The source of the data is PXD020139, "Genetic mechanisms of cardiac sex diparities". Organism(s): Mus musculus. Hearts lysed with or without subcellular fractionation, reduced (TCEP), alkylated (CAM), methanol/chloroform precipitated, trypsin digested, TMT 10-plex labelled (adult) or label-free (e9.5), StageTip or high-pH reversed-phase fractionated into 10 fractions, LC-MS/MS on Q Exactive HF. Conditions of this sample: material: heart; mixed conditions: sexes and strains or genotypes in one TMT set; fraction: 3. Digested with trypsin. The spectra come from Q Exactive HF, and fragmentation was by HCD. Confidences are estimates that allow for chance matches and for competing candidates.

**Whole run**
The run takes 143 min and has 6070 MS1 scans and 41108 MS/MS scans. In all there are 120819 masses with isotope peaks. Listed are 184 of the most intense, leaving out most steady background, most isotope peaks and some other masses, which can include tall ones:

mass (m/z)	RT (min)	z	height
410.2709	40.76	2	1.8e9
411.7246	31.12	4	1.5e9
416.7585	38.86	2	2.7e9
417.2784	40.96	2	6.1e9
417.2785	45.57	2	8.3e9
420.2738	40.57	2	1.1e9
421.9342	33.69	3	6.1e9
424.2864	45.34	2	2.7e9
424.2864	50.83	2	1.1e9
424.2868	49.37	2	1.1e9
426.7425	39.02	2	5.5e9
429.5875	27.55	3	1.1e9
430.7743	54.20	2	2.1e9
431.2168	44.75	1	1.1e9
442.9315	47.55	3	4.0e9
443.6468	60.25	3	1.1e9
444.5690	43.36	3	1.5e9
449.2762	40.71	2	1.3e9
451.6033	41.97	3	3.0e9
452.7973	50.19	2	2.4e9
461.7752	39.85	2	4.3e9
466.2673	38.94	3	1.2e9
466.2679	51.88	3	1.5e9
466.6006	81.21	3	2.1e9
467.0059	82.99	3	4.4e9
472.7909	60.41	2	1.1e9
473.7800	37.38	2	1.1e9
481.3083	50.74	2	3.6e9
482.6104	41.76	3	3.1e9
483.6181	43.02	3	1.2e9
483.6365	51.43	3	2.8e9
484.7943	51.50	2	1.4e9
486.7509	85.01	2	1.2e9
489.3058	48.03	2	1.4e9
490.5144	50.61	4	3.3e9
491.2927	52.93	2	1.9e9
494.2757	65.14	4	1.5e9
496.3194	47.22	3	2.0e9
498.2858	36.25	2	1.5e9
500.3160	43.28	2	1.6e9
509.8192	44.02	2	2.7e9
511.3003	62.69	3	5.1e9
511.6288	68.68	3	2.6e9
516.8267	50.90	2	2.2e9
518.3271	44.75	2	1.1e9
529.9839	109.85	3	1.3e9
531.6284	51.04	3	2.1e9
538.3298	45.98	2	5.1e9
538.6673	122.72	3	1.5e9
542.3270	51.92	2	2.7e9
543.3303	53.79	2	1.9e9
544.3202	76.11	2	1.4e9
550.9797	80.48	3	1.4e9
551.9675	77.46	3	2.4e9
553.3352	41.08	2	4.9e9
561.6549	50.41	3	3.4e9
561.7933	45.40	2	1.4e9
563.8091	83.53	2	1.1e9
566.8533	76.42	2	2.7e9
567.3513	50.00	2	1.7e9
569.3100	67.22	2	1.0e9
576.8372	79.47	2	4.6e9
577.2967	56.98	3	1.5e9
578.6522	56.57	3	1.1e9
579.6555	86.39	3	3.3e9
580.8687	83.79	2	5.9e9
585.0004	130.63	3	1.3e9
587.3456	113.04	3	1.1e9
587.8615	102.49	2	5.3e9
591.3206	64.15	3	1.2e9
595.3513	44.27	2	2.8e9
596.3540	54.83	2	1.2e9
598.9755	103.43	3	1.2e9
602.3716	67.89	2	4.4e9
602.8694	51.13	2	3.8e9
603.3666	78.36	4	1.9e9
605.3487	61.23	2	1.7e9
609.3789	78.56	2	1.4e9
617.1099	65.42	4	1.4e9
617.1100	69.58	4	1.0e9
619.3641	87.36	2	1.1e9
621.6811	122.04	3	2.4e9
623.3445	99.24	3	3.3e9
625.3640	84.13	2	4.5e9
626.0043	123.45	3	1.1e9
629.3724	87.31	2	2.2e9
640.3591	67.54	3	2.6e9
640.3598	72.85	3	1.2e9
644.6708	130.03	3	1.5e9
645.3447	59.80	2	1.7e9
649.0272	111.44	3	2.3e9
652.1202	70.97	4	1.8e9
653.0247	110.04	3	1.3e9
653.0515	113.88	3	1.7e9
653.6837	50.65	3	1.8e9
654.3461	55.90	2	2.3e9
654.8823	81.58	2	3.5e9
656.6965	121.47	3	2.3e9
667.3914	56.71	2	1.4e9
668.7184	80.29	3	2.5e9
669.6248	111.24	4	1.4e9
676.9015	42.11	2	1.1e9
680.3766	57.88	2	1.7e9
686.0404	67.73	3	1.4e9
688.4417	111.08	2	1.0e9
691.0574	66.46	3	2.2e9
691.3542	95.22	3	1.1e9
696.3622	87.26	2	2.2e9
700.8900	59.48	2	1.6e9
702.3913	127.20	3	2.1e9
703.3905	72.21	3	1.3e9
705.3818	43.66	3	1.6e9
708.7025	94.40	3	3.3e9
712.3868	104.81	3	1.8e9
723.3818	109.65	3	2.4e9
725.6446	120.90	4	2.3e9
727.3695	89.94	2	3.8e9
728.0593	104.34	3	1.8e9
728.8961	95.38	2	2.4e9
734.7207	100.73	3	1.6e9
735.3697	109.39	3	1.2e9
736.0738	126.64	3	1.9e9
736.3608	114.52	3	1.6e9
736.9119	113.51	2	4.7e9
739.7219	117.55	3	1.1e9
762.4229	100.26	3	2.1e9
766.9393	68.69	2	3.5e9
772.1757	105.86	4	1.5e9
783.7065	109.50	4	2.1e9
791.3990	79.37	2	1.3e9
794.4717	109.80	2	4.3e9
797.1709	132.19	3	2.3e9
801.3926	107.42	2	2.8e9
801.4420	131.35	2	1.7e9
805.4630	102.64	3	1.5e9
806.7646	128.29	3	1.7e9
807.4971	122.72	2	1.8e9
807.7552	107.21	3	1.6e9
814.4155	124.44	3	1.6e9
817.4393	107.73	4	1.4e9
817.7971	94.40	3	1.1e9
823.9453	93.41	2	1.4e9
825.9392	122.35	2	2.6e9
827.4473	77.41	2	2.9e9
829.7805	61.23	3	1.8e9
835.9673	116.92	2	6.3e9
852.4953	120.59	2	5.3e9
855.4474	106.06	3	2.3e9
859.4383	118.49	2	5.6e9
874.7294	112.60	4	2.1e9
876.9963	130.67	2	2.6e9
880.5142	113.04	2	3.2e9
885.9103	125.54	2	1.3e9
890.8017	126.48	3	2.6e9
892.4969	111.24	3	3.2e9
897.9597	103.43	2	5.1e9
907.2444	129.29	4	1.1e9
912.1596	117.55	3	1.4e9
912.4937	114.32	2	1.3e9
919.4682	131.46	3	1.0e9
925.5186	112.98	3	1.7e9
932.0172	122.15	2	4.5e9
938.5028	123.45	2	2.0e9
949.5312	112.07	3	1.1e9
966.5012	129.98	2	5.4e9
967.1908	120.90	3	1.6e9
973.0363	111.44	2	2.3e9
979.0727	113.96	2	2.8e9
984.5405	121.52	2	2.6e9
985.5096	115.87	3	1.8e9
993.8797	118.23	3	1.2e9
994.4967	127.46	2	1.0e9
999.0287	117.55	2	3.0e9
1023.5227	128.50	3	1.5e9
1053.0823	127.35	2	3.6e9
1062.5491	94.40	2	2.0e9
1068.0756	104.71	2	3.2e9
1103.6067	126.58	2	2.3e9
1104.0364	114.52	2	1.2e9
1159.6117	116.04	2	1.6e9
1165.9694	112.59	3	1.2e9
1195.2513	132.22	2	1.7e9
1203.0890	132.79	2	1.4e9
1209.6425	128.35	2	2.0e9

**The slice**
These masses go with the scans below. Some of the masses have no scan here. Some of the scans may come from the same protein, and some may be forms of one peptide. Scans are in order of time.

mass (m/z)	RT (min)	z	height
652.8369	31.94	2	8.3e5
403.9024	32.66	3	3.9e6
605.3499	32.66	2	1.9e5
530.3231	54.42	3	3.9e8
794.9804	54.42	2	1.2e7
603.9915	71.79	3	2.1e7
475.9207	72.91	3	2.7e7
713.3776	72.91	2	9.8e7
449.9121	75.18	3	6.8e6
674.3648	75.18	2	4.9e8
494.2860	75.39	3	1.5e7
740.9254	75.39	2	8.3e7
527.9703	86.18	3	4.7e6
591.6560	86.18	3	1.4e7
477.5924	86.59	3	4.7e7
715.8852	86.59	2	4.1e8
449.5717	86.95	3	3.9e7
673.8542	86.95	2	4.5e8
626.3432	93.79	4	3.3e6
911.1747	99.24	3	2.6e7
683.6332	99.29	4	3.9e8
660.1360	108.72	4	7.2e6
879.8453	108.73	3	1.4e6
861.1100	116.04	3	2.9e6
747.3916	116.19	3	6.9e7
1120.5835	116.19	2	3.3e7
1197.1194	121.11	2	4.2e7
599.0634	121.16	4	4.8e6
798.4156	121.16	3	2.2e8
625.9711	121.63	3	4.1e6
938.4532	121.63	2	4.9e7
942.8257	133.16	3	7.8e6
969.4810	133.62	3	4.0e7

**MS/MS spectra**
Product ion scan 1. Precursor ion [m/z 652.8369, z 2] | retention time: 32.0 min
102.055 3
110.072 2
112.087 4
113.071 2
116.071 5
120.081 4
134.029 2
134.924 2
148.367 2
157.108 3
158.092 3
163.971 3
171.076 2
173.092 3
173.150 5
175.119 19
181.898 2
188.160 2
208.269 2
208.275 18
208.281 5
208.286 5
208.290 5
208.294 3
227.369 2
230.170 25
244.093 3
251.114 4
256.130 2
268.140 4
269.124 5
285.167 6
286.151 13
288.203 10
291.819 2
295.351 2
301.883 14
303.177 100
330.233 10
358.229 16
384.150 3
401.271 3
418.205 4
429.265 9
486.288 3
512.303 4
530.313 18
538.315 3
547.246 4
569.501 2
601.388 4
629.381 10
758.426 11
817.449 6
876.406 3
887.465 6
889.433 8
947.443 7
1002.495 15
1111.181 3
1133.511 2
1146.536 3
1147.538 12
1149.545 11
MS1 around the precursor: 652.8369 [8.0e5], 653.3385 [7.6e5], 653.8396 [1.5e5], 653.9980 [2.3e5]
Matched peaks: y1 +R at 175.12, y2 +Q at 303.18, y3 +D at 418.21, y4 +E at 547.25, y7 +TVE at 876.41, y8 +A at 947.44, b1 +[TMT6plex]-Q at 358.23, b2 +A at 429.27, b3 +T at 530.31, b4 +V at 629.38, b5 +E at 758.43, b6 +E at 887.47, b7 +D at 1002.50, y1-H2O at 157.11, y1-NH3 at 158.09, y2-H2O at 285.17, y2-NH3 at 286.15, b3-H2O at 512.30, a1 at 330.23, a2 at 401.27, a4 at 601.39, int AT at 173.09, int DQ at 244.09, imm(E) at 102.06, imm(R-NH3) at 112.09, cleaved tag at 230.17
Leading candidate: [TMT6plex]-QATVEEDQR
Confidence: secure
Close rivals: none close
Source protein: Titin (Ttn, A2ASS6)

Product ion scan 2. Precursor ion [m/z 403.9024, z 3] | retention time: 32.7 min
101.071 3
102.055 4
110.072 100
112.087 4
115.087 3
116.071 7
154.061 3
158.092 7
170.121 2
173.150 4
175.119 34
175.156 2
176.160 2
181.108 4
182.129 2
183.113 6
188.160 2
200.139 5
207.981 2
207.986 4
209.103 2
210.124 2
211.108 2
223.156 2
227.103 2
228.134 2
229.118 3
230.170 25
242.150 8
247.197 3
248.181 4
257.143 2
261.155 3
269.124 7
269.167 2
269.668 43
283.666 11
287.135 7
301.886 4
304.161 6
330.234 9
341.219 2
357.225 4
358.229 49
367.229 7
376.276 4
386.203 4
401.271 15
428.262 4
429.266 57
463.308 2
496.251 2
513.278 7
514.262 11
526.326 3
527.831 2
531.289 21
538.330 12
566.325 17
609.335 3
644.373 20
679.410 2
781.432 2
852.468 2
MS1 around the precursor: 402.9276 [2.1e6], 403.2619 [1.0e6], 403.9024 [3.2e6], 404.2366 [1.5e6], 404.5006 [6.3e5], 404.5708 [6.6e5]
Matched peaks: y1 +R at 175.12, y2 +E at 304.16, y4 +QV at 531.29, y5 +L at 644.37, y6 +H at 781.43, y7 +A at 852.47, b1 +[TMT6plex]-Q at 358.23, b2 +A at 429.27, b3 +H at 566.33, b3 2+ at 283.67, b4 +L at 679.41, y1-NH3 at 158.09, y2-NH3 at 287.14, y3-NH3 at 386.20, y4-H2O at 513.28, y4-NH3 at 514.26, y4-H2O 2+ at 257.14, a1 at 330.23, a2 at 401.27, a3 at 538.33, int AH-CO at 181.11, int QV-CO at 200.14, int AH at 209.10, int VE-H2O at 211.11, int QV at 228.13, int VE at 229.12, int LQ at 242.15, int LQV at 341.22, imm(Q) at 101.07, imm(E) at 102.06, imm(H) at 110.07, imm(R-NH3) at 112.09, cleaved tag at 230.17
Leading candidate: [TMT6plex]-QAHLQVER
Confidence: secure
Close rivals: none close
Source protein: Titin (Ttn, A2ASS6)

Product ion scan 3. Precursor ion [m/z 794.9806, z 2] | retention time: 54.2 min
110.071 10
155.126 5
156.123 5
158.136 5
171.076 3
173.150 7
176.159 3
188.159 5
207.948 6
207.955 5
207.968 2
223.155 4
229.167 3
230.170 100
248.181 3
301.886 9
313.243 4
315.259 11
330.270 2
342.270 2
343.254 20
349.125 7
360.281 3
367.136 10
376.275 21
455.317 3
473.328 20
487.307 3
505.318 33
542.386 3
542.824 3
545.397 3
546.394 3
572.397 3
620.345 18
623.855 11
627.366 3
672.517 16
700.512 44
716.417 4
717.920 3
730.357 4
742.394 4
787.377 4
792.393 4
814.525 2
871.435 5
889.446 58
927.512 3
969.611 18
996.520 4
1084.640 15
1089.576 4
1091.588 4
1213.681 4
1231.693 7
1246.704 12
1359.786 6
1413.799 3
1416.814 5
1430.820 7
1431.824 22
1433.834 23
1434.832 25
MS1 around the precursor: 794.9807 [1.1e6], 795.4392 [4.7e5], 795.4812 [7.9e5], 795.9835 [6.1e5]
Matched peaks: y1 +K[TMT6plex] at 376.28, y2 +E at 505.32, y3 +D at 620.35, y5 +GD at 792.39, y6 +P at 889.45, y7 +K[TMT6plex] at 1246.70, y7 2+ at 623.86, b1 +[TMT6plex]-I at 343.25, b2 +K[TMT6plex] at 700.51, b5 +PGD at 969.61, b6 +D at 1084.64, b6 2+ at 542.82, b7 +E at 1213.68, y2-H2O at 487.31, y6-H2O at 871.44, a1 at 315.26, a2 at 672.52, int K[TMT6plex]P at 455.32, int K[TMT6plex]PGD at 627.37, cleaved tag at 230.17
Leading candidate: [TMT6plex]-IK[TMT6plex]PGDDEK[TMT6plex]
Confidence: secure
Close rivals: none close
Source protein: Titin (Ttn, A2ASS6)

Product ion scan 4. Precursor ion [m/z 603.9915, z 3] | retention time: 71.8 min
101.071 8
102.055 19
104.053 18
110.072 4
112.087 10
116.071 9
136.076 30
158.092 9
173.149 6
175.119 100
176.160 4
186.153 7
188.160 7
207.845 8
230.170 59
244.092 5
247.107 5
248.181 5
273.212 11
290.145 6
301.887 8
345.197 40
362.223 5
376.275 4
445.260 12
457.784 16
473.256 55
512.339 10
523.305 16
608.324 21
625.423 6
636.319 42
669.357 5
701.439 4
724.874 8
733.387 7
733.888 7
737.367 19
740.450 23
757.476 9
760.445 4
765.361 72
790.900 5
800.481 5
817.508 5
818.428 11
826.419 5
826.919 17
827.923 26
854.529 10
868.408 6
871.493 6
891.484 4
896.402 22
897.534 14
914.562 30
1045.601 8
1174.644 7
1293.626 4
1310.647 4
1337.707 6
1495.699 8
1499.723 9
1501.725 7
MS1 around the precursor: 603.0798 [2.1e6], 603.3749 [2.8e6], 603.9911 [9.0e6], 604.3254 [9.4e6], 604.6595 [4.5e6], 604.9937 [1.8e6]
Matched peaks: y1 +R at 175.12, y2 +D at 290.15, y5 +GK[TMT6plex]L at 817.51, y6 +P at 914.56, y6 2+ at 457.78, y7 +M at 1045.60, y7 2+ at 523.31, y8 +E at 1174.64, y9 +Y at 1337.71, y9 2+ at 669.36, y10 2+ +Q at 733.39, b1 +[TMT6plex]-D at 345.20, b2 +Q at 473.26, b3 +Y at 636.32, b4 +E at 765.36, b5 +M at 896.40, b10 2+ at 818.43, y1-NH3 at 158.09, y5-NH3 at 800.48, y6-NH3 at 897.53, y10-NH3 2+ at 724.87, a2 at 445.26, a3 at 608.32, a4 at 737.37, a5 at 868.41, int PGK[TMT6plex] at 512.34, int PGK[TMT6plex]L at 625.42, int PGK[TMT6plex]LD at 740.45, imm(Q) at 101.07, imm(E) at 102.06, imm(M) at 104.05, imm(R-NH3) at 112.09, imm(Y) at 136.08, cleaved tag at 230.17, y10 2+ isotope at 733.89
Leading candidate: [TMT6plex]-DQYEMPGK[TMT6plex]LDR
Confidence: secure
Close rivals: none close
Source protein: Titin (Ttn, A2ASS6)

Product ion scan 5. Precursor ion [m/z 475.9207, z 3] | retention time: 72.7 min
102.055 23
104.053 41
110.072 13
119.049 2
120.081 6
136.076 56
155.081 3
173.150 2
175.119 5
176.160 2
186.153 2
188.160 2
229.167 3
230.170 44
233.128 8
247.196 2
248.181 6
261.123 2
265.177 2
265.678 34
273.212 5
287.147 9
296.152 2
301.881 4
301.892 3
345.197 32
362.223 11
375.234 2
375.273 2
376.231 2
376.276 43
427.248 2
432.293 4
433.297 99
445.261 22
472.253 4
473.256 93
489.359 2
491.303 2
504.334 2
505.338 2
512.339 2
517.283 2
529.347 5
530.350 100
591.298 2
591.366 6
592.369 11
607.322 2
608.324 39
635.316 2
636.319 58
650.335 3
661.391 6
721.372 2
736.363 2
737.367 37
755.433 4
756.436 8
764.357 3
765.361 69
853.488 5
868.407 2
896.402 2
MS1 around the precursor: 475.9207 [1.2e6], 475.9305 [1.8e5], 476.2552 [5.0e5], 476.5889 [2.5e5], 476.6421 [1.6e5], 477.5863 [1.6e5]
Compared with scan 4, the neutral mass is about 384.21 Da lighter. Shared peaks include that scan's b1, b2, b3, b4 and b5. Moved by the same mass, divided by the ion's charge: that scan's y5 to 433.30 (y2 here), y6 to 530.35 (y3 here), y6 2+ to 265.68 (y3 2+ here), y7 to 661.39 (y4 here).
Matched peaks: y1 +K[TMT6plex] at 376.28, y2 +G at 433.30, y3 +P at 530.35, y3 2+ at 265.68, y4 +M at 661.39, b1 +[TMT6plex]-D at 345.20, b2 +Q at 473.26, b3 +Y at 636.32, b4 +E at 765.36, b5 +M at 896.40, y3-H2O at 512.34, a2 at 445.26, a3 at 608.32, a4 at 737.37, a5 at 868.41, int PG at 155.08, imm(E) at 102.06, imm(M) at 104.05, imm(Y) at 136.08, cleaved tag at 230.17
Leading candidate: [TMT6plex]-DQYEMPGK[TMT6plex]
Confidence: secure
Close rivals: none close
Source protein: Titin (Ttn, A2ASS6)

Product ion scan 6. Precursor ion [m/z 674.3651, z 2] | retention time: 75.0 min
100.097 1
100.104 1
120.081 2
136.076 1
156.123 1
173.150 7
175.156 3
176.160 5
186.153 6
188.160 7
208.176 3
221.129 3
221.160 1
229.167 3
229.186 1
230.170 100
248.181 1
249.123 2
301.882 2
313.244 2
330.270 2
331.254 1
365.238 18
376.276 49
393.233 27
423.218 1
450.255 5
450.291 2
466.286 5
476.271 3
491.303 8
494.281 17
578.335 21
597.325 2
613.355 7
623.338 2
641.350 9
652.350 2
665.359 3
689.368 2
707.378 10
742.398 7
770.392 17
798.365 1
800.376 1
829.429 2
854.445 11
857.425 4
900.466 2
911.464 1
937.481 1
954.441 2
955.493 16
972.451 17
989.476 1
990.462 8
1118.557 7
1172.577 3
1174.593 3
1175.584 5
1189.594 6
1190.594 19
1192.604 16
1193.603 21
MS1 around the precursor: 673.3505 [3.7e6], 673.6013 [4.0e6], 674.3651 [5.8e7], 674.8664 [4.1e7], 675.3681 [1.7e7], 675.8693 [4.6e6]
Matched peaks: y1 +K[TMT6plex] at 376.28, y2 +D at 491.30, y3 +S at 578.34, y4 +E at 707.38, y5 +F at 854.45, y6 +T at 955.49, b1 +[TMT6plex]-Y at 393.23, b2 +T at 494.28, b3 +F at 641.35, b4 +E at 770.39, b5 +S at 857.43, b6 +D at 972.45, y4-H2O at 689.37, y6-H2O at 937.48, b2-H2O at 476.27, b3-H2O at 623.34, b6-H2O at 954.44, a1 at 365.24, a2 at 466.29, a3 at 613.36, a4 at 742.40, a5 at 829.43, prec-H2O 2+ at 665.36, int TF-CO at 221.13, int TF at 249.12, imm(F) at 120.08, imm(Y) at 136.08, cleaved tag at 230.17
Leading candidate: [TMT6plex]-YTFESDK[TMT6plex]
Confidence: secure
Close rivals: none close
Source protein: Titin (Ttn, A2ASS6)

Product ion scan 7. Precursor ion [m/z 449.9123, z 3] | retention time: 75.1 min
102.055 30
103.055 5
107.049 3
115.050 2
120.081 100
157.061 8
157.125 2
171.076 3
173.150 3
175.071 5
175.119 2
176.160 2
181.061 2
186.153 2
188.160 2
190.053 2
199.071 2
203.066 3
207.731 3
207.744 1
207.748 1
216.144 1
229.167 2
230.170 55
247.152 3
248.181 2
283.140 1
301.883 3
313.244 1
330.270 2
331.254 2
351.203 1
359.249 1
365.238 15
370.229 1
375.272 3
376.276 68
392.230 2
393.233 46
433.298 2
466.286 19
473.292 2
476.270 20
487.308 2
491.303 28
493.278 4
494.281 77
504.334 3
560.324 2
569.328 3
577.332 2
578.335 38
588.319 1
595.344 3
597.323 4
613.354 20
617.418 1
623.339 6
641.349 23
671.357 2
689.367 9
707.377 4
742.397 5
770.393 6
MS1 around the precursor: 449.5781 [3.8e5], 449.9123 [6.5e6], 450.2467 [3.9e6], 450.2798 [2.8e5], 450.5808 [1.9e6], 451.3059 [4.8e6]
Same neutral mass as scan 6, in a different charge state and at about the same time. Shared peaks include that scan's b1, b2, b3, b4, y1, y2, y3 and y4.
Matched peaks: y1 +K[TMT6plex] at 376.28, y2 +D at 491.30, y3 +S at 578.34, y4 +E at 707.38, b1 +[TMT6plex]-Y at 393.23, b2 +T at 494.28, b3 +F at 641.35, b4 +E at 770.39, y1-NH3 at 359.25, y2-H2O at 473.29, y3-H2O at 560.32, y4-H2O at 689.37, b2-H2O at 476.27, b3-H2O at 623.34, a1 at 365.24, a2 at 466.29, a3 at 613.35, a4 at 742.40, int SD-CO at 175.07, int SD at 203.07, imm(E) at 102.06, imm(F) at 120.08, cleaved tag at 230.17
Leading candidate: [TMT6plex]-YTFESDK[TMT6plex]
Confidence: secure
Close rivals: none close
Source protein: Titin (Ttn, A2ASS6)

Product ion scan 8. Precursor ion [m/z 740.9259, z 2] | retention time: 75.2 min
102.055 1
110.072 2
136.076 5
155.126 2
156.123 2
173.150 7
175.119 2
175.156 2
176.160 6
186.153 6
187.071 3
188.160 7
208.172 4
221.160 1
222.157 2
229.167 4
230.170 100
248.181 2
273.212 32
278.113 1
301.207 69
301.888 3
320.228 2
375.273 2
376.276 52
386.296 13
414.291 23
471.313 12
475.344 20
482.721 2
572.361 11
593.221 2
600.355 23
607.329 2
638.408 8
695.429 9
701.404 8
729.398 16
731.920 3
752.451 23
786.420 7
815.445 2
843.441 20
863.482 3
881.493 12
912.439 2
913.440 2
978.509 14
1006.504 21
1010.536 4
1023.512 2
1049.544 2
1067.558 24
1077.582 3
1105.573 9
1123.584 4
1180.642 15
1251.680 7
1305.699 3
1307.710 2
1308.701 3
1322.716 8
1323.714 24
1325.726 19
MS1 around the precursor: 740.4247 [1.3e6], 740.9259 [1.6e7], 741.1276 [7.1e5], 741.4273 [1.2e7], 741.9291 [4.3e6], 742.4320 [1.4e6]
Matched peaks: y1 +K[TMT6plex] at 376.28, y2 +V at 475.34, y3 +Y at 638.41, y4 +G at 695.43, y5 +G at 752.45, y6 +E at 881.49, y7 +E at 1010.54, y8 +G at 1067.56, y9 +I at 1180.64, b1 +[TMT6plex]-A at 301.21, b2 +I at 414.29, b3 +G at 471.31, b4 +E at 600.36, b5 +E at 729.40, b6 +G at 786.42, b7 +G at 843.44, b8 +Y at 1006.50, b9 +V at 1105.57, y6-H2O at 863.48, y8-H2O at 1049.54, a1 at 273.21, a2 at 386.30, a4 at 572.36, a5 at 701.40, a7 at 815.45, a8 at 978.51, a9 at 1077.58, prec-H2O 2+ at 731.92, int GE at 187.07, int GGY at 278.11, imm(E) at 102.06, imm(Y) at 136.08, cleaved tag at 230.17
Leading candidate: [TMT6plex]-AIGEEGGYVK[TMT6plex]
Confidence: secure
Close rivals: none close
Source protein: Titin (Ttn, A2ASS6)

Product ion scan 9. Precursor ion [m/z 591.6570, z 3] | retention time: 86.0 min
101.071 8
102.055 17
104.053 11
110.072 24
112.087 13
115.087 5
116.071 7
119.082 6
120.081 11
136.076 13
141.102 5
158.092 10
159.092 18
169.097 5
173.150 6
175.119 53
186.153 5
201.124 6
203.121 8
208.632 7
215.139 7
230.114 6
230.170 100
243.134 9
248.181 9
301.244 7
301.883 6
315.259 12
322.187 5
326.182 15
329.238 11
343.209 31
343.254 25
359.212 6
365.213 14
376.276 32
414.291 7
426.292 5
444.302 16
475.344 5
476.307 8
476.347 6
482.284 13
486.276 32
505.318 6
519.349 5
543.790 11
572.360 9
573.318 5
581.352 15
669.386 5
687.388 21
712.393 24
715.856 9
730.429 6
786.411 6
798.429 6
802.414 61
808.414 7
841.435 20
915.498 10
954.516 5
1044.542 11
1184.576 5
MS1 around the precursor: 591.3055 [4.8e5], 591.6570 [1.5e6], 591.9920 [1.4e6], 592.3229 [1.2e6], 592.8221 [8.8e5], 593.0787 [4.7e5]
Matched peaks: y1 +R at 175.12, y3 +PA at 343.21, y6 2+ +MVR at 365.21, y8 2+ +LE at 486.28, y9 2+ +D at 543.79, y12 2+ +TQD at 715.86, b1 +[TMT6plex]-L at 343.25, b2 +T at 444.30, b3 +Q at 572.36, b4 +D at 687.39, b5 +D at 802.41, b6 +L at 915.50, b7 +E at 1044.54, y1-NH3 at 158.09, y3-NH3 at 326.18, y4-NH3 at 482.28, y5-NH3 at 581.35, y6-NH3 at 712.39, y7-NH3 at 841.44, y8-NH3 at 954.52, y10-NH3 at 1184.58, b2-H2O at 426.29, a1 at 315.26, int PA-CO at 141.10, int PA at 169.10, int LE-CO at 215.14, int TQ at 230.11, int LE at 243.13, imm(Q) at 101.07, imm(E) at 102.06, imm(M) at 104.05, imm(R-NH3) at 112.09, cleaved tag at 230.17
Leading candidate: [TMT6plex]-LTQDDLEMVRPAR
Confidence: secure
Close rivals: none close
Source protein: Titin (Ttn, A2ASS6)

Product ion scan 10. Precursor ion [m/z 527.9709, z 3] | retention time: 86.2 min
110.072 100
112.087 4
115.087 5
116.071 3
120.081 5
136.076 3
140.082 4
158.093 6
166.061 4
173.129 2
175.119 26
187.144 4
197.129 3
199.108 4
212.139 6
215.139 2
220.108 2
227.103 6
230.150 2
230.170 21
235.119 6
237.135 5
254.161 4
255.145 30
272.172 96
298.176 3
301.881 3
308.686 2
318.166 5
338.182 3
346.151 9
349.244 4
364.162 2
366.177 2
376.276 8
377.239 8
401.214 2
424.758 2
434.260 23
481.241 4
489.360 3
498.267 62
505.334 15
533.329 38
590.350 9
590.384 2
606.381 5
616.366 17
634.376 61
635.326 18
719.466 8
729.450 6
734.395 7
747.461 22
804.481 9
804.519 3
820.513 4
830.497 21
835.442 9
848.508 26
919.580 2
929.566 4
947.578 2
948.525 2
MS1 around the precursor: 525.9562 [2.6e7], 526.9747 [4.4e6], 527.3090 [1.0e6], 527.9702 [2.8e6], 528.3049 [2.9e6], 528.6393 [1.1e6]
Matched peaks: y1 +R at 175.12, y2 +P at 272.17, y3 +E at 401.21, y4 +P at 498.27, y5 +H at 635.33, y5 2+ at 318.17, y6 +V at 734.40, y7 +T at 835.44, y8 +I at 948.53, b1 +[TMT6plex]-F at 377.24, b2 +G at 434.26, b3 +V at 533.33, b4 +T at 634.38, b5 +I at 747.46, b6 +T at 848.51, b7 +V at 947.58, y1-NH3 at 158.09, y2-H2O at 254.16, y2-NH3 at 255.15, y4-NH3 at 481.24, b4-H2O at 616.37, b5-H2O at 729.45, b6-H2O at 830.50, b7-H2O at 929.57, a1 at 349.24, a3 at 505.33, a4 at 606.38, a5 at 719.47, a6 at 820.51, a7 at 919.58, int TI-CO at 187.14, int TI-H2O at 197.13, int PE-CO at 199.11, int TI at 215.14, int PE at 227.10, int HP at 235.12, int VH at 237.14, int TVH at 338.18, int HPE-H2O at 346.15, int HPE at 364.16, imm(H) at 110.07, imm(R-NH3) at 112.09, imm(F) at 120.08, cleaved tag at 230.17
Leading candidate: [TMT6plex]-FGVTITVHPEPR
Confidence: secure
Close rivals: none close
Source protein: Titin (Ttn, A2ASS6)

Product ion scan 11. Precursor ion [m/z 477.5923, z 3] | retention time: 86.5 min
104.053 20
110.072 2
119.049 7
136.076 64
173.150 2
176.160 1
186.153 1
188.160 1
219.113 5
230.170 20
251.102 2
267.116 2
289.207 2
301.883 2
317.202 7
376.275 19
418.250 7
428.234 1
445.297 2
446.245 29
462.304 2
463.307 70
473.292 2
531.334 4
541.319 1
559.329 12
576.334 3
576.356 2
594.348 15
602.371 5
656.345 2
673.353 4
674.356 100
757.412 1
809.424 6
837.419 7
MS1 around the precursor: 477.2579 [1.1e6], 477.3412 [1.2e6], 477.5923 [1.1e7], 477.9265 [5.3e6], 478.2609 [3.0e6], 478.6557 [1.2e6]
Matched peaks: y1 +K[TMT6plex] at 376.28, y2 +S at 463.31, y3 +M at 594.35, y4 +Y at 757.41, b1 +[TMT6plex]-S at 317.20, b2 +E at 446.25, b3 +L at 559.33, b4 +D at 674.36, b5 +Y at 837.42, y2-H2O at 445.30, y3-H2O at 576.33, b2-H2O at 428.23, b3-H2O at 541.32, b4-H2O at 656.35, a1 at 289.21, a2 at 418.25, a3 at 531.33, a5 at 809.42, imm(M) at 104.05, imm(Y) at 136.08, cleaved tag at 230.17
Leading candidate: [TMT6plex]-SELDYMSK[TMT6plex]
Confidence: secure
Close rivals: none close
Source protein: Titin (Ttn, A2ASS6)

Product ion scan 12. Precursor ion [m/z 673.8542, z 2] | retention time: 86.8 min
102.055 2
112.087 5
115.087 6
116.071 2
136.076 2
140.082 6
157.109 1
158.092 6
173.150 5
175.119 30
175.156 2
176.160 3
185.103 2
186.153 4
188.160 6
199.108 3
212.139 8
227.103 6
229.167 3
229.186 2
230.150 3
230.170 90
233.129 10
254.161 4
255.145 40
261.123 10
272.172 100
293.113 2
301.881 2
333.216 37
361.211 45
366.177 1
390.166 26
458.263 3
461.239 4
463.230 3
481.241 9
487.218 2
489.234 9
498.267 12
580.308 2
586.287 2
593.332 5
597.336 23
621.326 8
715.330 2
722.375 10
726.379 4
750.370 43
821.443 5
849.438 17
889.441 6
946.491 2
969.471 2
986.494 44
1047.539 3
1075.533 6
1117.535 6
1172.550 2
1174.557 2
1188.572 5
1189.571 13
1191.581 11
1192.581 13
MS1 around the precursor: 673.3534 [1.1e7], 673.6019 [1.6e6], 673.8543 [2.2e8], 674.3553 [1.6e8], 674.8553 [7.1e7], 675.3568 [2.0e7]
Matched peaks: y1 +R at 175.12, y2 +P at 272.17, y4 +PE at 498.27, y5 +V at 597.34, y6 +E at 726.38, y7 +Y at 889.44, y8 +P at 986.49, b1 +[TMT6plex]-M at 361.21, b2 +P at 458.26, b3 +Y at 621.33, b4 +E at 750.37, b5 +V at 849.44, b6 +P at 946.49, b7 +E at 1075.53, y1-H2O at 157.11, y1-NH3 at 158.09, y2-H2O at 254.16, y2-NH3 at 255.15, y4-NH3 at 481.24, y5-NH3 at 580.31, y8-NH3 at 969.47, a1 at 333.22, a3 at 593.33, a4 at 722.38, a5 at 821.44, a7 at 1047.54, int PE-CO at 199.11, int PE at 227.10, int PY-CO at 233.13, int PY at 261.12, int YE at 293.11, int PYE at 390.17, int PYEV at 489.23, int PYEVP at 586.29, int PYEVPE at 715.33, imm(E) at 102.06, imm(R-NH3) at 112.09, imm(Y) at 136.08, cleaved tag at 230.17
Leading candidate: [TMT6plex]-MPYEVPEPR
Confidence: secure
Close rivals: none close
Source protein: Titin (Ttn, A2ASS6)

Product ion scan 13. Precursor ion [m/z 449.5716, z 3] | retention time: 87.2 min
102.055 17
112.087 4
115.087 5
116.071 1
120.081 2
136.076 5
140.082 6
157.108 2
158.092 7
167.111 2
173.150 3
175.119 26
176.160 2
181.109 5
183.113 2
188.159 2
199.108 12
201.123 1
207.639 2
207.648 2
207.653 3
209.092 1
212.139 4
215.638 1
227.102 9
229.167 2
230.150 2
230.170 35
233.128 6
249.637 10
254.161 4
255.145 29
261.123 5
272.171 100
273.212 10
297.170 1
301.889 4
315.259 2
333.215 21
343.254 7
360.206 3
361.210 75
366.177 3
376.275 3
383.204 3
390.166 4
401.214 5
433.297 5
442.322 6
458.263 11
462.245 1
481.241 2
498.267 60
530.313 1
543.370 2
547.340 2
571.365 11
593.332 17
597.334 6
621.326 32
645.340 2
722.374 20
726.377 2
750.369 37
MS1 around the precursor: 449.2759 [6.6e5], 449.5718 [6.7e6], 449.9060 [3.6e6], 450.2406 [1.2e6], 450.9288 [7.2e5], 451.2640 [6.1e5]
The same neutral mass as scan 12, in a different charge state and at about the same time. The peaks in common include scan 12's b2, b3, b4, y1, y2, y4, y5 and y6.
Matched peaks: y1 +R at 175.12, y2 +P at 272.17, y3 +E at 401.21, y4 +P at 498.27, y4 2+ at 249.64, y5 +V at 597.33, y6 +E at 726.38, b1 +[TMT6plex]-M at 361.21, b2 +P at 458.26, b3 +Y at 621.33, b4 +E at 750.37, y1-H2O at 157.11, y1-NH3 at 158.09, y2-H2O at 254.16, y2-NH3 at 255.15, y3-H2O at 383.20, y4-NH3 at 481.24, a1 at 333.22, a3 at 593.33, a4 at 722.37, int PE-CO at 199.11, int PE-H2O at 209.09, int PE at 227.10, int PY-CO at 233.13, int PY at 261.12, int PYE at 390.17, imm(E) at 102.06, imm(R-NH3) at 112.09, imm(Y) at 136.08, cleaved tag at 230.17
Leading candidate: [TMT6plex]-MPYEVPEPR
Confidence: secure
Close rivals: none close
Source protein: Titin (Ttn, A2ASS6)

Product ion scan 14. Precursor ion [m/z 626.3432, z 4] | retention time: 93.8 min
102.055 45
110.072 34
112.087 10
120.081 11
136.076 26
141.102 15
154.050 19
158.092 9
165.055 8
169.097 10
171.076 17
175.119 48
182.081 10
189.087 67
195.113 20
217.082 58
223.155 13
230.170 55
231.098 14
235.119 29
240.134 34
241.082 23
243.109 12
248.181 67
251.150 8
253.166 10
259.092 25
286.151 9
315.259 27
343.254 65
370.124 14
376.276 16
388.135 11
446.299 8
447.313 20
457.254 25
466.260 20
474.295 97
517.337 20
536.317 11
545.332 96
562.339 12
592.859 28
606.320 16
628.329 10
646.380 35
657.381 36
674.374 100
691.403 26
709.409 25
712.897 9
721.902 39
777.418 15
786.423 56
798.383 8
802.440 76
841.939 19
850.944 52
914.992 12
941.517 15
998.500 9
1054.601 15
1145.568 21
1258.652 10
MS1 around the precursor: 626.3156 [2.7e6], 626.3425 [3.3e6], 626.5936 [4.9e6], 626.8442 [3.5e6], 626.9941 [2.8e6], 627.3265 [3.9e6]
Matched peaks: y1 +R at 175.12, y5 at 606.32, y7 +PV at 802.44, y9 2+ +LR at 536.32, y10 2+ +L at 592.86, y11 2+ +E at 657.38, y12 2+ +E at 721.90, y13 2+ +E at 786.42, b6 2+ at 466.26, y1-NH3 at 158.09, y2-NH3 at 286.15, y8-NH3 at 941.52, y9-NH3 at 1054.60, y12-H2O 2+ at 712.90, y13-H2O 2+ at 777.42, b6-H2O 2+ at 457.25, int EEE-H2O at 370.12, int EEE at 388.14, int PVTTTQ at 628.33, imm(E) at 102.06, imm(R-NH3) at 112.09, cleaved tag at 230.17
Leading candidate: IMAEK[TMT6plex]EEEELLRPVTTTQR
Confidence: probable
Close rivals: none close
Source protein: Titin (Ttn, A2ASS6)

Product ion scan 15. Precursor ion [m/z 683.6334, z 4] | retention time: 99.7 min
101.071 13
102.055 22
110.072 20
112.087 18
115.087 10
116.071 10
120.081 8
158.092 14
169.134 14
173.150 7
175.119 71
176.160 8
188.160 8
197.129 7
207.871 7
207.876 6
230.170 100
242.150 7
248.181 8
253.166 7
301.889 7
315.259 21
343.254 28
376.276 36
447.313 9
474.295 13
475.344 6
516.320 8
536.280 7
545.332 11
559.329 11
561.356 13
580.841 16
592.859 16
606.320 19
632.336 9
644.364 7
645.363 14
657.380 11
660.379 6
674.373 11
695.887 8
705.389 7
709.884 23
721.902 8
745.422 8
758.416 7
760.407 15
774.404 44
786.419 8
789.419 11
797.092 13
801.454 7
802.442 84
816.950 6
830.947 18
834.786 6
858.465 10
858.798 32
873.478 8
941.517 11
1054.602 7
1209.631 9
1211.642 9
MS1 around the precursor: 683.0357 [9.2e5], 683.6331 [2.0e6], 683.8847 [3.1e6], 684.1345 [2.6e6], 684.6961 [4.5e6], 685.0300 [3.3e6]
Against scan 14, the neutral mass is about 229.16 Da heavier. The peaks in common include that scan's y1, y5, y7, y10 2+, y11 2+, y12 2+ and y13 2+. Moved by the same mass, divided by the ion's charge: that scan's b6 2+ to 580.84.
Matched peaks: y1 +R at 175.12, y5 at 606.32, y6 +V at 705.39, y7 +P at 802.44, y10 2+ +LLR at 592.86, y11 2+ +E at 657.38, y12 2+ +E at 721.90, y13 2+ +E at 786.42, y18 3+ at 797.09, b1 +[TMT6plex]-I at 343.25, b2 +M at 474.30, b3 +A at 545.33, b4 +E at 674.37, b5 2+ +K[TMT6plex] at 516.32, b6 2+ +E at 580.84, b7 2+ +E at 645.36, b8 2+ +E at 709.88, b9 2+ +E at 774.40, b10 2+ +L at 830.95, y1-NH3 at 158.09, y8-NH3 at 941.52, y9-NH3 at 1054.60, a1 at 315.26, int PV-CO at 169.13, int PV at 197.13, imm(Q) at 101.07, imm(E) at 102.06, imm(R-NH3) at 112.09, cleaved tag at 230.17
Leading candidate: [TMT6plex]-IMAEK[TMT6plex]EEEELLRPVTTTQR
Confidence: secure
Close rivals: none close
Source protein: Titin (Ttn, A2ASS6)

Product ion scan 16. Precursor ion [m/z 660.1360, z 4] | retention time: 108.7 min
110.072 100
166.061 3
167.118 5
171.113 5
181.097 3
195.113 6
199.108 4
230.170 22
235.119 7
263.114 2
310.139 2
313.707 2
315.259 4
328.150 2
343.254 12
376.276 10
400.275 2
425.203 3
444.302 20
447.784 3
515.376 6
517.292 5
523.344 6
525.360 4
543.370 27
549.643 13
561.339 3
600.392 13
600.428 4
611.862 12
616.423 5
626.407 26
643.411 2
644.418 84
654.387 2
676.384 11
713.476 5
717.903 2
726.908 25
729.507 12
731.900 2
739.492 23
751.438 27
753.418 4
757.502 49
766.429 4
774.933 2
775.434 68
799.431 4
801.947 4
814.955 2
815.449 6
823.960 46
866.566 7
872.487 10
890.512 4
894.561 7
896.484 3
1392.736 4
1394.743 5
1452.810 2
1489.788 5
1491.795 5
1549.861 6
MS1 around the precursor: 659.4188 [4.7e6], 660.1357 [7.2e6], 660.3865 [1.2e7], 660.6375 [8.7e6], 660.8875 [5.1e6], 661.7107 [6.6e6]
Matched peaks: y1 +K[TMT6plex] at 376.28, y2 +F at 523.34, y3 +M at 654.39, y4 +P at 751.44, y7 2+ +TLR at 561.34, y8 2+ +T at 611.86, y9 2+ +E at 676.38, y10 +T at 1452.81, y10 2+ at 726.91, y11 +P at 1549.86, y11 2+ at 775.43, y11 3+ at 517.29, y12 2+ +P at 823.96, y12 3+ at 549.64, y13 2+ +P at 872.49, b1 +[TMT6plex]-L at 343.25, b2 +T at 444.30, b3 +V at 543.37, b4 +T at 644.42, b5 +L at 757.50, b6 +H at 894.56, b6 2+ at 447.78, y5-NH3 at 890.51, y10-H2O 2+ at 717.90, y11-H2O 2+ at 766.43, y12-H2O 2+ at 814.96, y12-NH3 2+ at 815.45, b3-H2O at 525.36, b4-H2O at 626.41, b5-H2O at 739.49, a1 at 315.26, a3 at 515.38, a4 at 616.42, a5 at 729.51, a6 at 866.57, int PP-CO at 167.12, int PT-CO at 171.11, int PT-H2O at 181.10, int PP at 195.11, int PT at 199.11, int HP at 235.12, int PTE-H2O at 310.14, int PTE at 328.15, int PPTE at 425.20, imm(H) at 110.07, cleaved tag at 230.17
Leading candidate: [TMT6plex]-LTVTLHPPPTETTLRPMFK[TMT6plex]
Confidence: secure
Close rivals: none close
Source protein: Titin (Ttn, A2ASS6)

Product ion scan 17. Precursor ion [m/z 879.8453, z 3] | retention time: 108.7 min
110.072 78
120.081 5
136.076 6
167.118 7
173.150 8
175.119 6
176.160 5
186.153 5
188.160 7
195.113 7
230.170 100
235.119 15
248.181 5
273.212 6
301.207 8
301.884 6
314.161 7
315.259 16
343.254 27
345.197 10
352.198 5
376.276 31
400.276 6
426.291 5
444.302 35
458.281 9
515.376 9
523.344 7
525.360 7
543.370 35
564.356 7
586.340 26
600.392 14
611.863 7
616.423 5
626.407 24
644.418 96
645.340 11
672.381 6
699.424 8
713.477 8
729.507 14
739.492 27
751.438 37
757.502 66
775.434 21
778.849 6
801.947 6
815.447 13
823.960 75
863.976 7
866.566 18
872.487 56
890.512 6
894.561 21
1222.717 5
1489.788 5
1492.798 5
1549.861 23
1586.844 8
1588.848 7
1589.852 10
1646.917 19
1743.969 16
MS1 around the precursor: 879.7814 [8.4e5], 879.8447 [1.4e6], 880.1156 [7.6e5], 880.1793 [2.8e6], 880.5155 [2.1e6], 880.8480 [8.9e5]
The same neutral mass as scan 16, in a different charge state and at about the same time. Recurring here: scan 16's y1, y2, y4, y8 2+, y11, y11 2+, y12 2+ and y13 2+.
Matched peaks: y1 +K[TMT6plex] at 376.28, y2 +F at 523.34, y4 +PM at 751.44, y8 at 1222.72, y8 2+ at 611.86, y11 +PTE at 1549.86, y11 2+ at 775.43, y12 +P at 1646.92, y12 2+ at 823.96, y13 +P at 1743.97, y13 2+ at 872.49, b1 +[TMT6plex]-L at 343.25, b2 +T at 444.30, b3 +V at 543.37, b4 +T at 644.42, b5 +L at 757.50, b6 +H at 894.56, y5-NH3 at 890.51, y12-NH3 2+ at 815.45, y13-NH3 2+ at 863.98, b2-H2O at 426.29, b3-H2O at 525.36, b4-H2O at 626.41, b5-H2O at 739.49, a1 at 315.26, a3 at 515.38, a4 at 616.42, a5 at 729.51, a6 at 866.57, int PP-CO at 167.12, int PP at 195.11, int HP at 235.12, int TLH at 352.20, imm(H) at 110.07, imm(F) at 120.08, cleaved tag at 230.17
Leading candidate: [TMT6plex]-LTVTLHPPPTETTLRPMFK[TMT6plex]
Confidence: secure
Close rivals: none close
Source protein: Titin (Ttn, A2ASS6)

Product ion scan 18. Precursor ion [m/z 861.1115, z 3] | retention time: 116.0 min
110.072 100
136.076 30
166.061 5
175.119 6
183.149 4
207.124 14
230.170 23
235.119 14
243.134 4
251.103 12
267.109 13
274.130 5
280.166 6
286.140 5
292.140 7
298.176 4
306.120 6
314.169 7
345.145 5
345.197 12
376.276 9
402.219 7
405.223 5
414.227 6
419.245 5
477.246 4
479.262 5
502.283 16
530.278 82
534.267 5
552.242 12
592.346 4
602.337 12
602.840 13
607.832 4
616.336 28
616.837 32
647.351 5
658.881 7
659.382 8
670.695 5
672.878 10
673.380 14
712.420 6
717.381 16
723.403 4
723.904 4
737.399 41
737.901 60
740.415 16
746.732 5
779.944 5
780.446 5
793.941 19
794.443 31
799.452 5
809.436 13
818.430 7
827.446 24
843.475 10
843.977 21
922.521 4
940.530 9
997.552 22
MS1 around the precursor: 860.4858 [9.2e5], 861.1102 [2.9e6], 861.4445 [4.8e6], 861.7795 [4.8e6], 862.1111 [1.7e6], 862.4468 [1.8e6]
Matched peaks: y2 +YY at 345.15, b1 +[TMT6plex]-D at 345.20, b2 +G at 402.22, b3 +Q at 530.28, b5 +PL at 740.42, b6 +S at 827.45, b7 +L at 940.53, b8 +G at 997.55, b10 2+ +PH at 616.34, b11 2+ +I at 672.88, b12 2+ +E at 737.40, b13 2+ +I at 793.94, b14 2+ +V at 843.48, b6-H2O at 809.44, b7-H2O at 922.52, a3 at 502.28, a5 at 712.42, a6 at 799.45, int PH-CO at 207.12, int PH at 235.12, int IE at 243.13, int HE at 267.11, int PLS-H2O at 280.17, int GLD at 286.14, int GPH at 292.14, int PLS at 298.18, int LGPH at 405.22, int PHIE at 477.25, int EIVH at 479.26, imm(H) at 110.07, imm(Y) at 136.08, cleaved tag at 230.17, b10 2+ isotope at 616.84, b11 2+ isotope at 673.38, b12 2+ isotope at 737.90, b13 2+ isotope at 794.44
Leading candidate: [TMT6plex]-DGQPLSLGPHIEIVHEGLDYY
Confidence: secure
Close rivals: none close
Source protein: Titin (Ttn, A2ASS6)

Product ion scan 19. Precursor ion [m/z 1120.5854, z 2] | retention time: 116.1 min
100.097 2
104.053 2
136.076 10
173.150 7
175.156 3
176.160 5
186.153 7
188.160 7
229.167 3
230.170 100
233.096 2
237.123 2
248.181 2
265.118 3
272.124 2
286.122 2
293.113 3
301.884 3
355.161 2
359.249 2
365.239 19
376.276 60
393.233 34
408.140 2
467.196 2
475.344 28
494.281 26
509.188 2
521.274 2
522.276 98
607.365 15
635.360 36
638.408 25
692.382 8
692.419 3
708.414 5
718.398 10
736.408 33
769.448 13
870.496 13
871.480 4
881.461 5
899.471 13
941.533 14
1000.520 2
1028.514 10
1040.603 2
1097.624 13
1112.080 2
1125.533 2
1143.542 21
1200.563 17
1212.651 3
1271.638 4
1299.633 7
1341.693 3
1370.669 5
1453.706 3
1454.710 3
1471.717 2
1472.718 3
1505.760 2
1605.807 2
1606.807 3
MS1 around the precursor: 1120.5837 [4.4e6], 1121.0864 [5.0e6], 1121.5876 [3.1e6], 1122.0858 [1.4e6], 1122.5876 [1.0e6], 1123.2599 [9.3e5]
Matched peaks: y1 +K[TMT6plex] at 376.28, y2 +V at 475.34, y3 +Y at 638.41, y4 +M at 769.45, y5 +T at 870.50, y6 +A at 941.53, y7 +V at 1040.60, y8 +G at 1097.62, y9 +D at 1212.65, y10 +E at 1341.69, y12 +TY at 1605.81, b1 +[TMT6plex]-Y at 393.23, b2 +E at 522.28, b3 +I at 635.36, b4 +T at 736.41, b5 +Y at 899.47, b6 +E at 1028.51, b7 +D at 1143.54, b8 +G at 1200.56, b9 +V at 1299.63, b10 +A at 1370.67, b11 +T at 1471.72, y1-NH3 at 359.25, b4-H2O at 718.40, b5-H2O at 881.46, b7-H2O at 1125.53, b11-H2O at 1453.71, a1 at 365.24, a2 at 494.28, a3 at 607.37, a4 at 708.41, a5 at 871.48, a6 at 1000.52, a9 at 1271.64, int TM at 233.10, int TY-CO at 237.12, int TY at 265.12, int DGV at 272.12, int YE at 293.11, int YED at 408.14, int ATMY at 467.20, int TYED at 509.19, imm(M) at 104.05, imm(Y) at 136.08, cleaved tag at 230.17, b11-H2O isotope at 1454.71, b11 isotope at 1472.72, y12 isotope at 1606.81
Leading candidate: [TMT6plex]-YEITYEDGVATMYVK[TMT6plex]
Confidence: secure
Close rivals: none close
Source protein: Titin (Ttn, A2ASS6)

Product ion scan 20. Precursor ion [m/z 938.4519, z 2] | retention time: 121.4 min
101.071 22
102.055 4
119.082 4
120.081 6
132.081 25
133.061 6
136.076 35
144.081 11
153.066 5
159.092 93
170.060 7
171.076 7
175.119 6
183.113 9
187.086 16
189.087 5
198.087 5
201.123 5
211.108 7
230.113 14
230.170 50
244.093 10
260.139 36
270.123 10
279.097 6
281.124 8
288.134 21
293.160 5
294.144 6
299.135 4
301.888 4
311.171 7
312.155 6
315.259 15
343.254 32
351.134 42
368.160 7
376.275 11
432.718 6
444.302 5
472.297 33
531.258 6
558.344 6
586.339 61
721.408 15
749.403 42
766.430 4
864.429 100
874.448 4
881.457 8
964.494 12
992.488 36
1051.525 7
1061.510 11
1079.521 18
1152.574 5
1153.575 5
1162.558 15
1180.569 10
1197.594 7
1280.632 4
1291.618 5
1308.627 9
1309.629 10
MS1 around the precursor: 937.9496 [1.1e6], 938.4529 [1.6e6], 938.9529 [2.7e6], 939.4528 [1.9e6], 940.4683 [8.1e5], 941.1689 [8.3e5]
Matched peaks: y2 +WY at 368.16, b1 +[TMT6plex]-I at 343.25, b2 +E at 472.30, b3 +N at 586.34, b4 +Y at 749.40, b5 +D at 864.43, b6 +Q at 992.49, b7 +S at 1079.52, b8 +T at 1180.57, b9 +Q at 1308.63, b7-H2O at 1061.51, b8-H2O at 1162.56, a1 at 315.26, a2 at 444.30, a3 at 558.34, a4 at 721.41, a6 at 964.49, a7 at 1051.53, a8 at 1152.57, a9 at 1280.63, int ST-H2O at 171.08, int VT-H2O at 183.11, int ST at 189.09, int VT at 201.12, int TQ at 230.11, int EN at 244.09, int TW-CO at 260.14, int TW-H2O at 270.12, int YD at 279.10, int TW at 288.13, imm(Q) at 101.07, imm(E) at 102.06, imm(Y) at 136.08, imm(W) at 159.09, cleaved tag at 230.17, a8 isotope at 1153.58, b9 isotope at 1309.63
Leading candidate: [TMT6plex]-IENYDQSTQVTWY
Confidence: secure
Close rivals: none close
Source protein: Titin (Ttn, A2ASS6)

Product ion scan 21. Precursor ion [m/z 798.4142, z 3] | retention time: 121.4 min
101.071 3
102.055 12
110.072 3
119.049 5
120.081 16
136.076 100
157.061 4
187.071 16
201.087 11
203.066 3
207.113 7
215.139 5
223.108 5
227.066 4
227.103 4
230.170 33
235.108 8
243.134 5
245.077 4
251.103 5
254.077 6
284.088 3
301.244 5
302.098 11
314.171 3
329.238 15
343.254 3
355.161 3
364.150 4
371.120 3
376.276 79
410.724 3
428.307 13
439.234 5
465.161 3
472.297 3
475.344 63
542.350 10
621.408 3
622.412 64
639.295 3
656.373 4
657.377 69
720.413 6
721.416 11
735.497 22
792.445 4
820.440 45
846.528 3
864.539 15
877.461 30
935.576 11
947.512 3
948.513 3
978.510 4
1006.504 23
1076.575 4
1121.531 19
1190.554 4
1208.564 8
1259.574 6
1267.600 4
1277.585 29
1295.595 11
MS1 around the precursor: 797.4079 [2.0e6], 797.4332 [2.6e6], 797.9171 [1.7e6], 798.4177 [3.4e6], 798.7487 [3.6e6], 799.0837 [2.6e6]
Matched peaks: y1 +K[TMT6plex] at 376.28, y2 +V at 475.34, y3 +F at 622.41, y4 +L at 735.50, y5 +E at 864.54, y6 +A at 935.58, b1 +[TMT6plex]-V at 329.24, b2 +V at 428.31, b3 +N at 542.35, b4 +D at 657.38, b5 +Y at 820.44, b6 +G at 877.46, b7 +E at 1006.50, b8 +D at 1121.53, b9 +S at 1208.56, b10 +S at 1295.60, y5-H2O at 846.53, b9-H2O at 1190.55, b10-H2O at 1277.59, a1 at 301.24, a5 at 792.45, a7 at 978.51, a10 at 1267.60, int GE at 187.07, int AE at 201.09, int DS at 203.07, int YA-CO at 207.11, int EL-CO at 215.14, int SY-CO at 223.11, int ED-H2O at 227.07, int YA at 235.11, int EL at 243.13, int ED at 245.08, int SY at 251.10, int GED-H2O at 284.09, int GED at 302.10, int AEL at 314.17, int YAE at 364.15, int DYGE at 465.16, imm(E) at 102.06, imm(F) at 120.08, imm(Y) at 136.08, cleaved tag at 230.17
Leading candidate: [TMT6plex]-VVNDYGEDSSYAELFVK[TMT6plex]
Confidence: secure
Close rivals: none close
Source protein: Titin (Ttn, A2ASS6)

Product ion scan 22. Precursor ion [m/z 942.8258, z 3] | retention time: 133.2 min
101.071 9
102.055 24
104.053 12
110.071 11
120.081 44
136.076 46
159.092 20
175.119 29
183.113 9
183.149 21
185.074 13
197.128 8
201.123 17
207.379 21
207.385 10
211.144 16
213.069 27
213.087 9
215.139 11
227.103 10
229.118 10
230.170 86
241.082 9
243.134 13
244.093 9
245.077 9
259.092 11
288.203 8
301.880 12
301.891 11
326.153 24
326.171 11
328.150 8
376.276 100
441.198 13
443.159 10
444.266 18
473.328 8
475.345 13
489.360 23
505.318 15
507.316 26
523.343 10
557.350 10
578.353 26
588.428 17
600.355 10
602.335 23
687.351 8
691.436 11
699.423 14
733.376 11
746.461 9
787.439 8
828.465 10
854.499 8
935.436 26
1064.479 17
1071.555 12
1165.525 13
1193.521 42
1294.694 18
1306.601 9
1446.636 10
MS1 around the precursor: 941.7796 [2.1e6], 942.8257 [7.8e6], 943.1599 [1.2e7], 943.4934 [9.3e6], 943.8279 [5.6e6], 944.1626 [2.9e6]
Matched peaks: y1 +K[TMT6plex] at 376.28, y2 +M at 507.32, y3 +A at 578.35, y4 +L at 691.44, y5 +Y at 854.50, y9 at 1294.69, b4 at 602.34, b5 +M at 733.38, b7 +SD at 935.44, b8 +E at 1064.48, b9 +E at 1193.52, b10 +L at 1306.60, a9 at 1165.53, int PID at 326.17, int PIDD at 441.20, imm(E) at 102.06, imm(M) at 104.05, imm(Y) at 136.08, cleaved tag at 230.17
Leading candidate: [TMT6plex]-SLGDMSDEELLLPIDDYLAMK[TMT6plex]
Confidence: secure
Close rivals: none close
Source protein: Titin (Ttn, A2ASS6)

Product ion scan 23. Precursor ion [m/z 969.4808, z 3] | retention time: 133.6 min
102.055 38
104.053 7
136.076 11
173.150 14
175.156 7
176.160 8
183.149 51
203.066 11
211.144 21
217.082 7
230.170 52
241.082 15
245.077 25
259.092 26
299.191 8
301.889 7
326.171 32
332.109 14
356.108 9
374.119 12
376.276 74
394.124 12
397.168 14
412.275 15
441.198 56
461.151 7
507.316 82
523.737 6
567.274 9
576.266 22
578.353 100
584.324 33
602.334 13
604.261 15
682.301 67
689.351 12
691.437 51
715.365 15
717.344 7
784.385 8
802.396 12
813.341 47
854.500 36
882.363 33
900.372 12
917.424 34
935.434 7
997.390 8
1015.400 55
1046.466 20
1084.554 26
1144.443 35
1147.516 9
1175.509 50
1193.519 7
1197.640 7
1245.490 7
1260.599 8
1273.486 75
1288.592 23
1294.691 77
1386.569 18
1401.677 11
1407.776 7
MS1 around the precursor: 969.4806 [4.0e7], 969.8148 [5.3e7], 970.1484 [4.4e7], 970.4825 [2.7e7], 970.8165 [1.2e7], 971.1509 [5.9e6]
Compared with scan 22, the neutral mass is about 79.97 Da heavier. The peaks in common include that scan's y1, y2, y3, y4, y5 and y9. Moved by the same mass: scan 22's b4 to 682.30, b5 to 813.34, b7 to 1015.40, b8 to 1144.44, b9 to 1273.49.
Matched peaks: y1 +K[TMT6plex] at 376.28, y2 +M at 507.32, y3 +A at 578.35, y4 +L at 691.44, y5 +Y at 854.50, y7 +DD at 1084.55, y8 +I at 1197.64, y9 +P at 1294.69, y10 +L at 1407.78, b1 +[TMT6plex]-S[Phospho] at 397.17, b3 +LG at 567.27, b4 +D at 682.30, b5 +M at 813.34, b6 +S at 900.37, b7 +D at 1015.40, b8 +E at 1144.44, b9 +E at 1273.49, b10 +L at 1386.57, b2-H3PO4 at 412.28, b4-H3PO4 at 584.32, b5-H3PO4 at 715.37, b6-H3PO4 at 802.40, b6-H2O at 882.36, b7-H3PO4 at 917.42, b7-H2O at 997.39, b8-H3PO4 at 1046.47, b9-H3PO4 at 1175.51, b10-H3PO4 at 1288.59, b11-H3PO4 at 1401.68, a9 at 1245.49, int LP-CO at 183.15, int SD at 203.07, int LP at 211.14, int DE-CO at 217.08, int EE-H2O at 241.08, int DE at 245.08, int EE at 259.09, int PID at 326.17, int SDE at 332.11, int DEE-H2O at 356.11, int DEE at 374.12, int DDY at 394.12, int PIDD at 441.20, int SDEE at 461.15, int PIDDY at 604.26, int PIDDYL at 717.34, imm(E) at 102.06, imm(M) at 104.05, imm(Y) at 136.08, cleaved tag at 230.17
Leading candidate: [TMT6plex]-S[Phospho]LGDMSDEELLLPIDDYLAMK[TMT6plex]
Confidence: secure
Close rivals: none close
Source protein: Titin (Ttn, A2ASS6)

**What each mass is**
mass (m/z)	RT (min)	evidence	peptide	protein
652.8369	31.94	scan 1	[TMT6plex]-QATVEEDQR	Ttn
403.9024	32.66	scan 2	[TMT6plex]-QAHLQVER	Ttn
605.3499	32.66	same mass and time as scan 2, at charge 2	[TMT6plex]-QAHLQVER	Ttn
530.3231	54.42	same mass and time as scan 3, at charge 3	[TMT6plex]-IK[TMT6plex]PGDDEK[TMT6plex]	Ttn
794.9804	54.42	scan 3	[TMT6plex]-IK[TMT6plex]PGDDEK[TMT6plex]	Ttn
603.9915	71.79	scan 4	[TMT6plex]-DQYEMPGK[TMT6plex]LDR	Ttn
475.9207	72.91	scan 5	[TMT6plex]-DQYEMPGK[TMT6plex]	Ttn
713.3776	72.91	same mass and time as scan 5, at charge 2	[TMT6plex]-DQYEMPGK[TMT6plex]	Ttn
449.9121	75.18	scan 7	[TMT6plex]-YTFESDK[TMT6plex]	Ttn
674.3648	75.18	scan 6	[TMT6plex]-YTFESDK[TMT6plex]	Ttn
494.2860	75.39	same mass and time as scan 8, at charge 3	[TMT6plex]-AIGEEGGYVK[TMT6plex]	Ttn
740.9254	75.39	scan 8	[TMT6plex]-AIGEEGGYVK[TMT6plex]	Ttn
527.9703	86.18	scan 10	[TMT6plex]-FGVTITVHPEPR	Ttn
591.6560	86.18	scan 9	[TMT6plex]-LTQDDLEMVRPAR	Ttn
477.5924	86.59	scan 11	[TMT6plex]-SELDYMSK[TMT6plex]	Ttn
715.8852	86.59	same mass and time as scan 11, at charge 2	[TMT6plex]-SELDYMSK[TMT6plex]	Ttn
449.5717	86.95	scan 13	[TMT6plex]-MPYEVPEPR	Ttn
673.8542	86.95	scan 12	[TMT6plex]-MPYEVPEPR	Ttn
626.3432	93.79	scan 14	IMAEK[TMT6plex]EEEELLRPVTTTQR	Ttn
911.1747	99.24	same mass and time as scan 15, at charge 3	[TMT6plex]-IMAEK[TMT6plex]EEEELLRPVTTTQR	Ttn
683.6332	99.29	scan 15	[TMT6plex]-IMAEK[TMT6plex]EEEELLRPVTTTQR	Ttn
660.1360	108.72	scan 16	[TMT6plex]-LTVTLHPPPTETTLRPMFK[TMT6plex]	Ttn
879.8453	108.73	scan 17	[TMT6plex]-LTVTLHPPPTETTLRPMFK[TMT6plex]	Ttn
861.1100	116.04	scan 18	[TMT6plex]-DGQPLSLGPHIEIVHEGLDYY	Ttn
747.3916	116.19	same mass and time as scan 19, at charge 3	[TMT6plex]-YEITYEDGVATMYVK[TMT6plex]	Ttn
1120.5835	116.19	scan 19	[TMT6plex]-YEITYEDGVATMYVK[TMT6plex]	Ttn
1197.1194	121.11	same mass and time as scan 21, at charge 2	[TMT6plex]-VVNDYGEDSSYAELFVK[TMT6plex]	Ttn
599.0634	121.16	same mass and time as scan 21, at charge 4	[TMT6plex]-VVNDYGEDSSYAELFVK[TMT6plex]	Ttn
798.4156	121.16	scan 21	[TMT6plex]-VVNDYGEDSSYAELFVK[TMT6plex]	Ttn
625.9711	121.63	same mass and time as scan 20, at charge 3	[TMT6plex]-IENYDQSTQVTWY	Ttn
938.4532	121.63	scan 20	[TMT6plex]-IENYDQSTQVTWY	Ttn
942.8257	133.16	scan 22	[TMT6plex]-SLGDMSDEELLLPIDDYLAMK[TMT6plex]	Ttn
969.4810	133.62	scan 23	[TMT6plex]-S[Phospho]LGDMSDEELLLPIDDYLAMK[TMT6plex]	Ttn

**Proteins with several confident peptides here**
- Scans 1, 2, 3, 4, 5, 6, 7, 8, 9, 10, 11, 12, 13, 14, 15, 16, 17, 18, 19, 20, 21, 22 and 23: 18 peptides of Titin (Ttn, A2ASS6). These scans cover residues 33366-33375, 33380-33392, 33404-33418, 33432-33448, 33497-33508, 33518-33525, 33527-33533, 33568-33586, 33619-33639, 33668-33675, 33758-33766, 33770-33778, 33796-33806, 33844-33856, 33875-33895, 33985-34003 and 34009-34016 of its 35213 residues.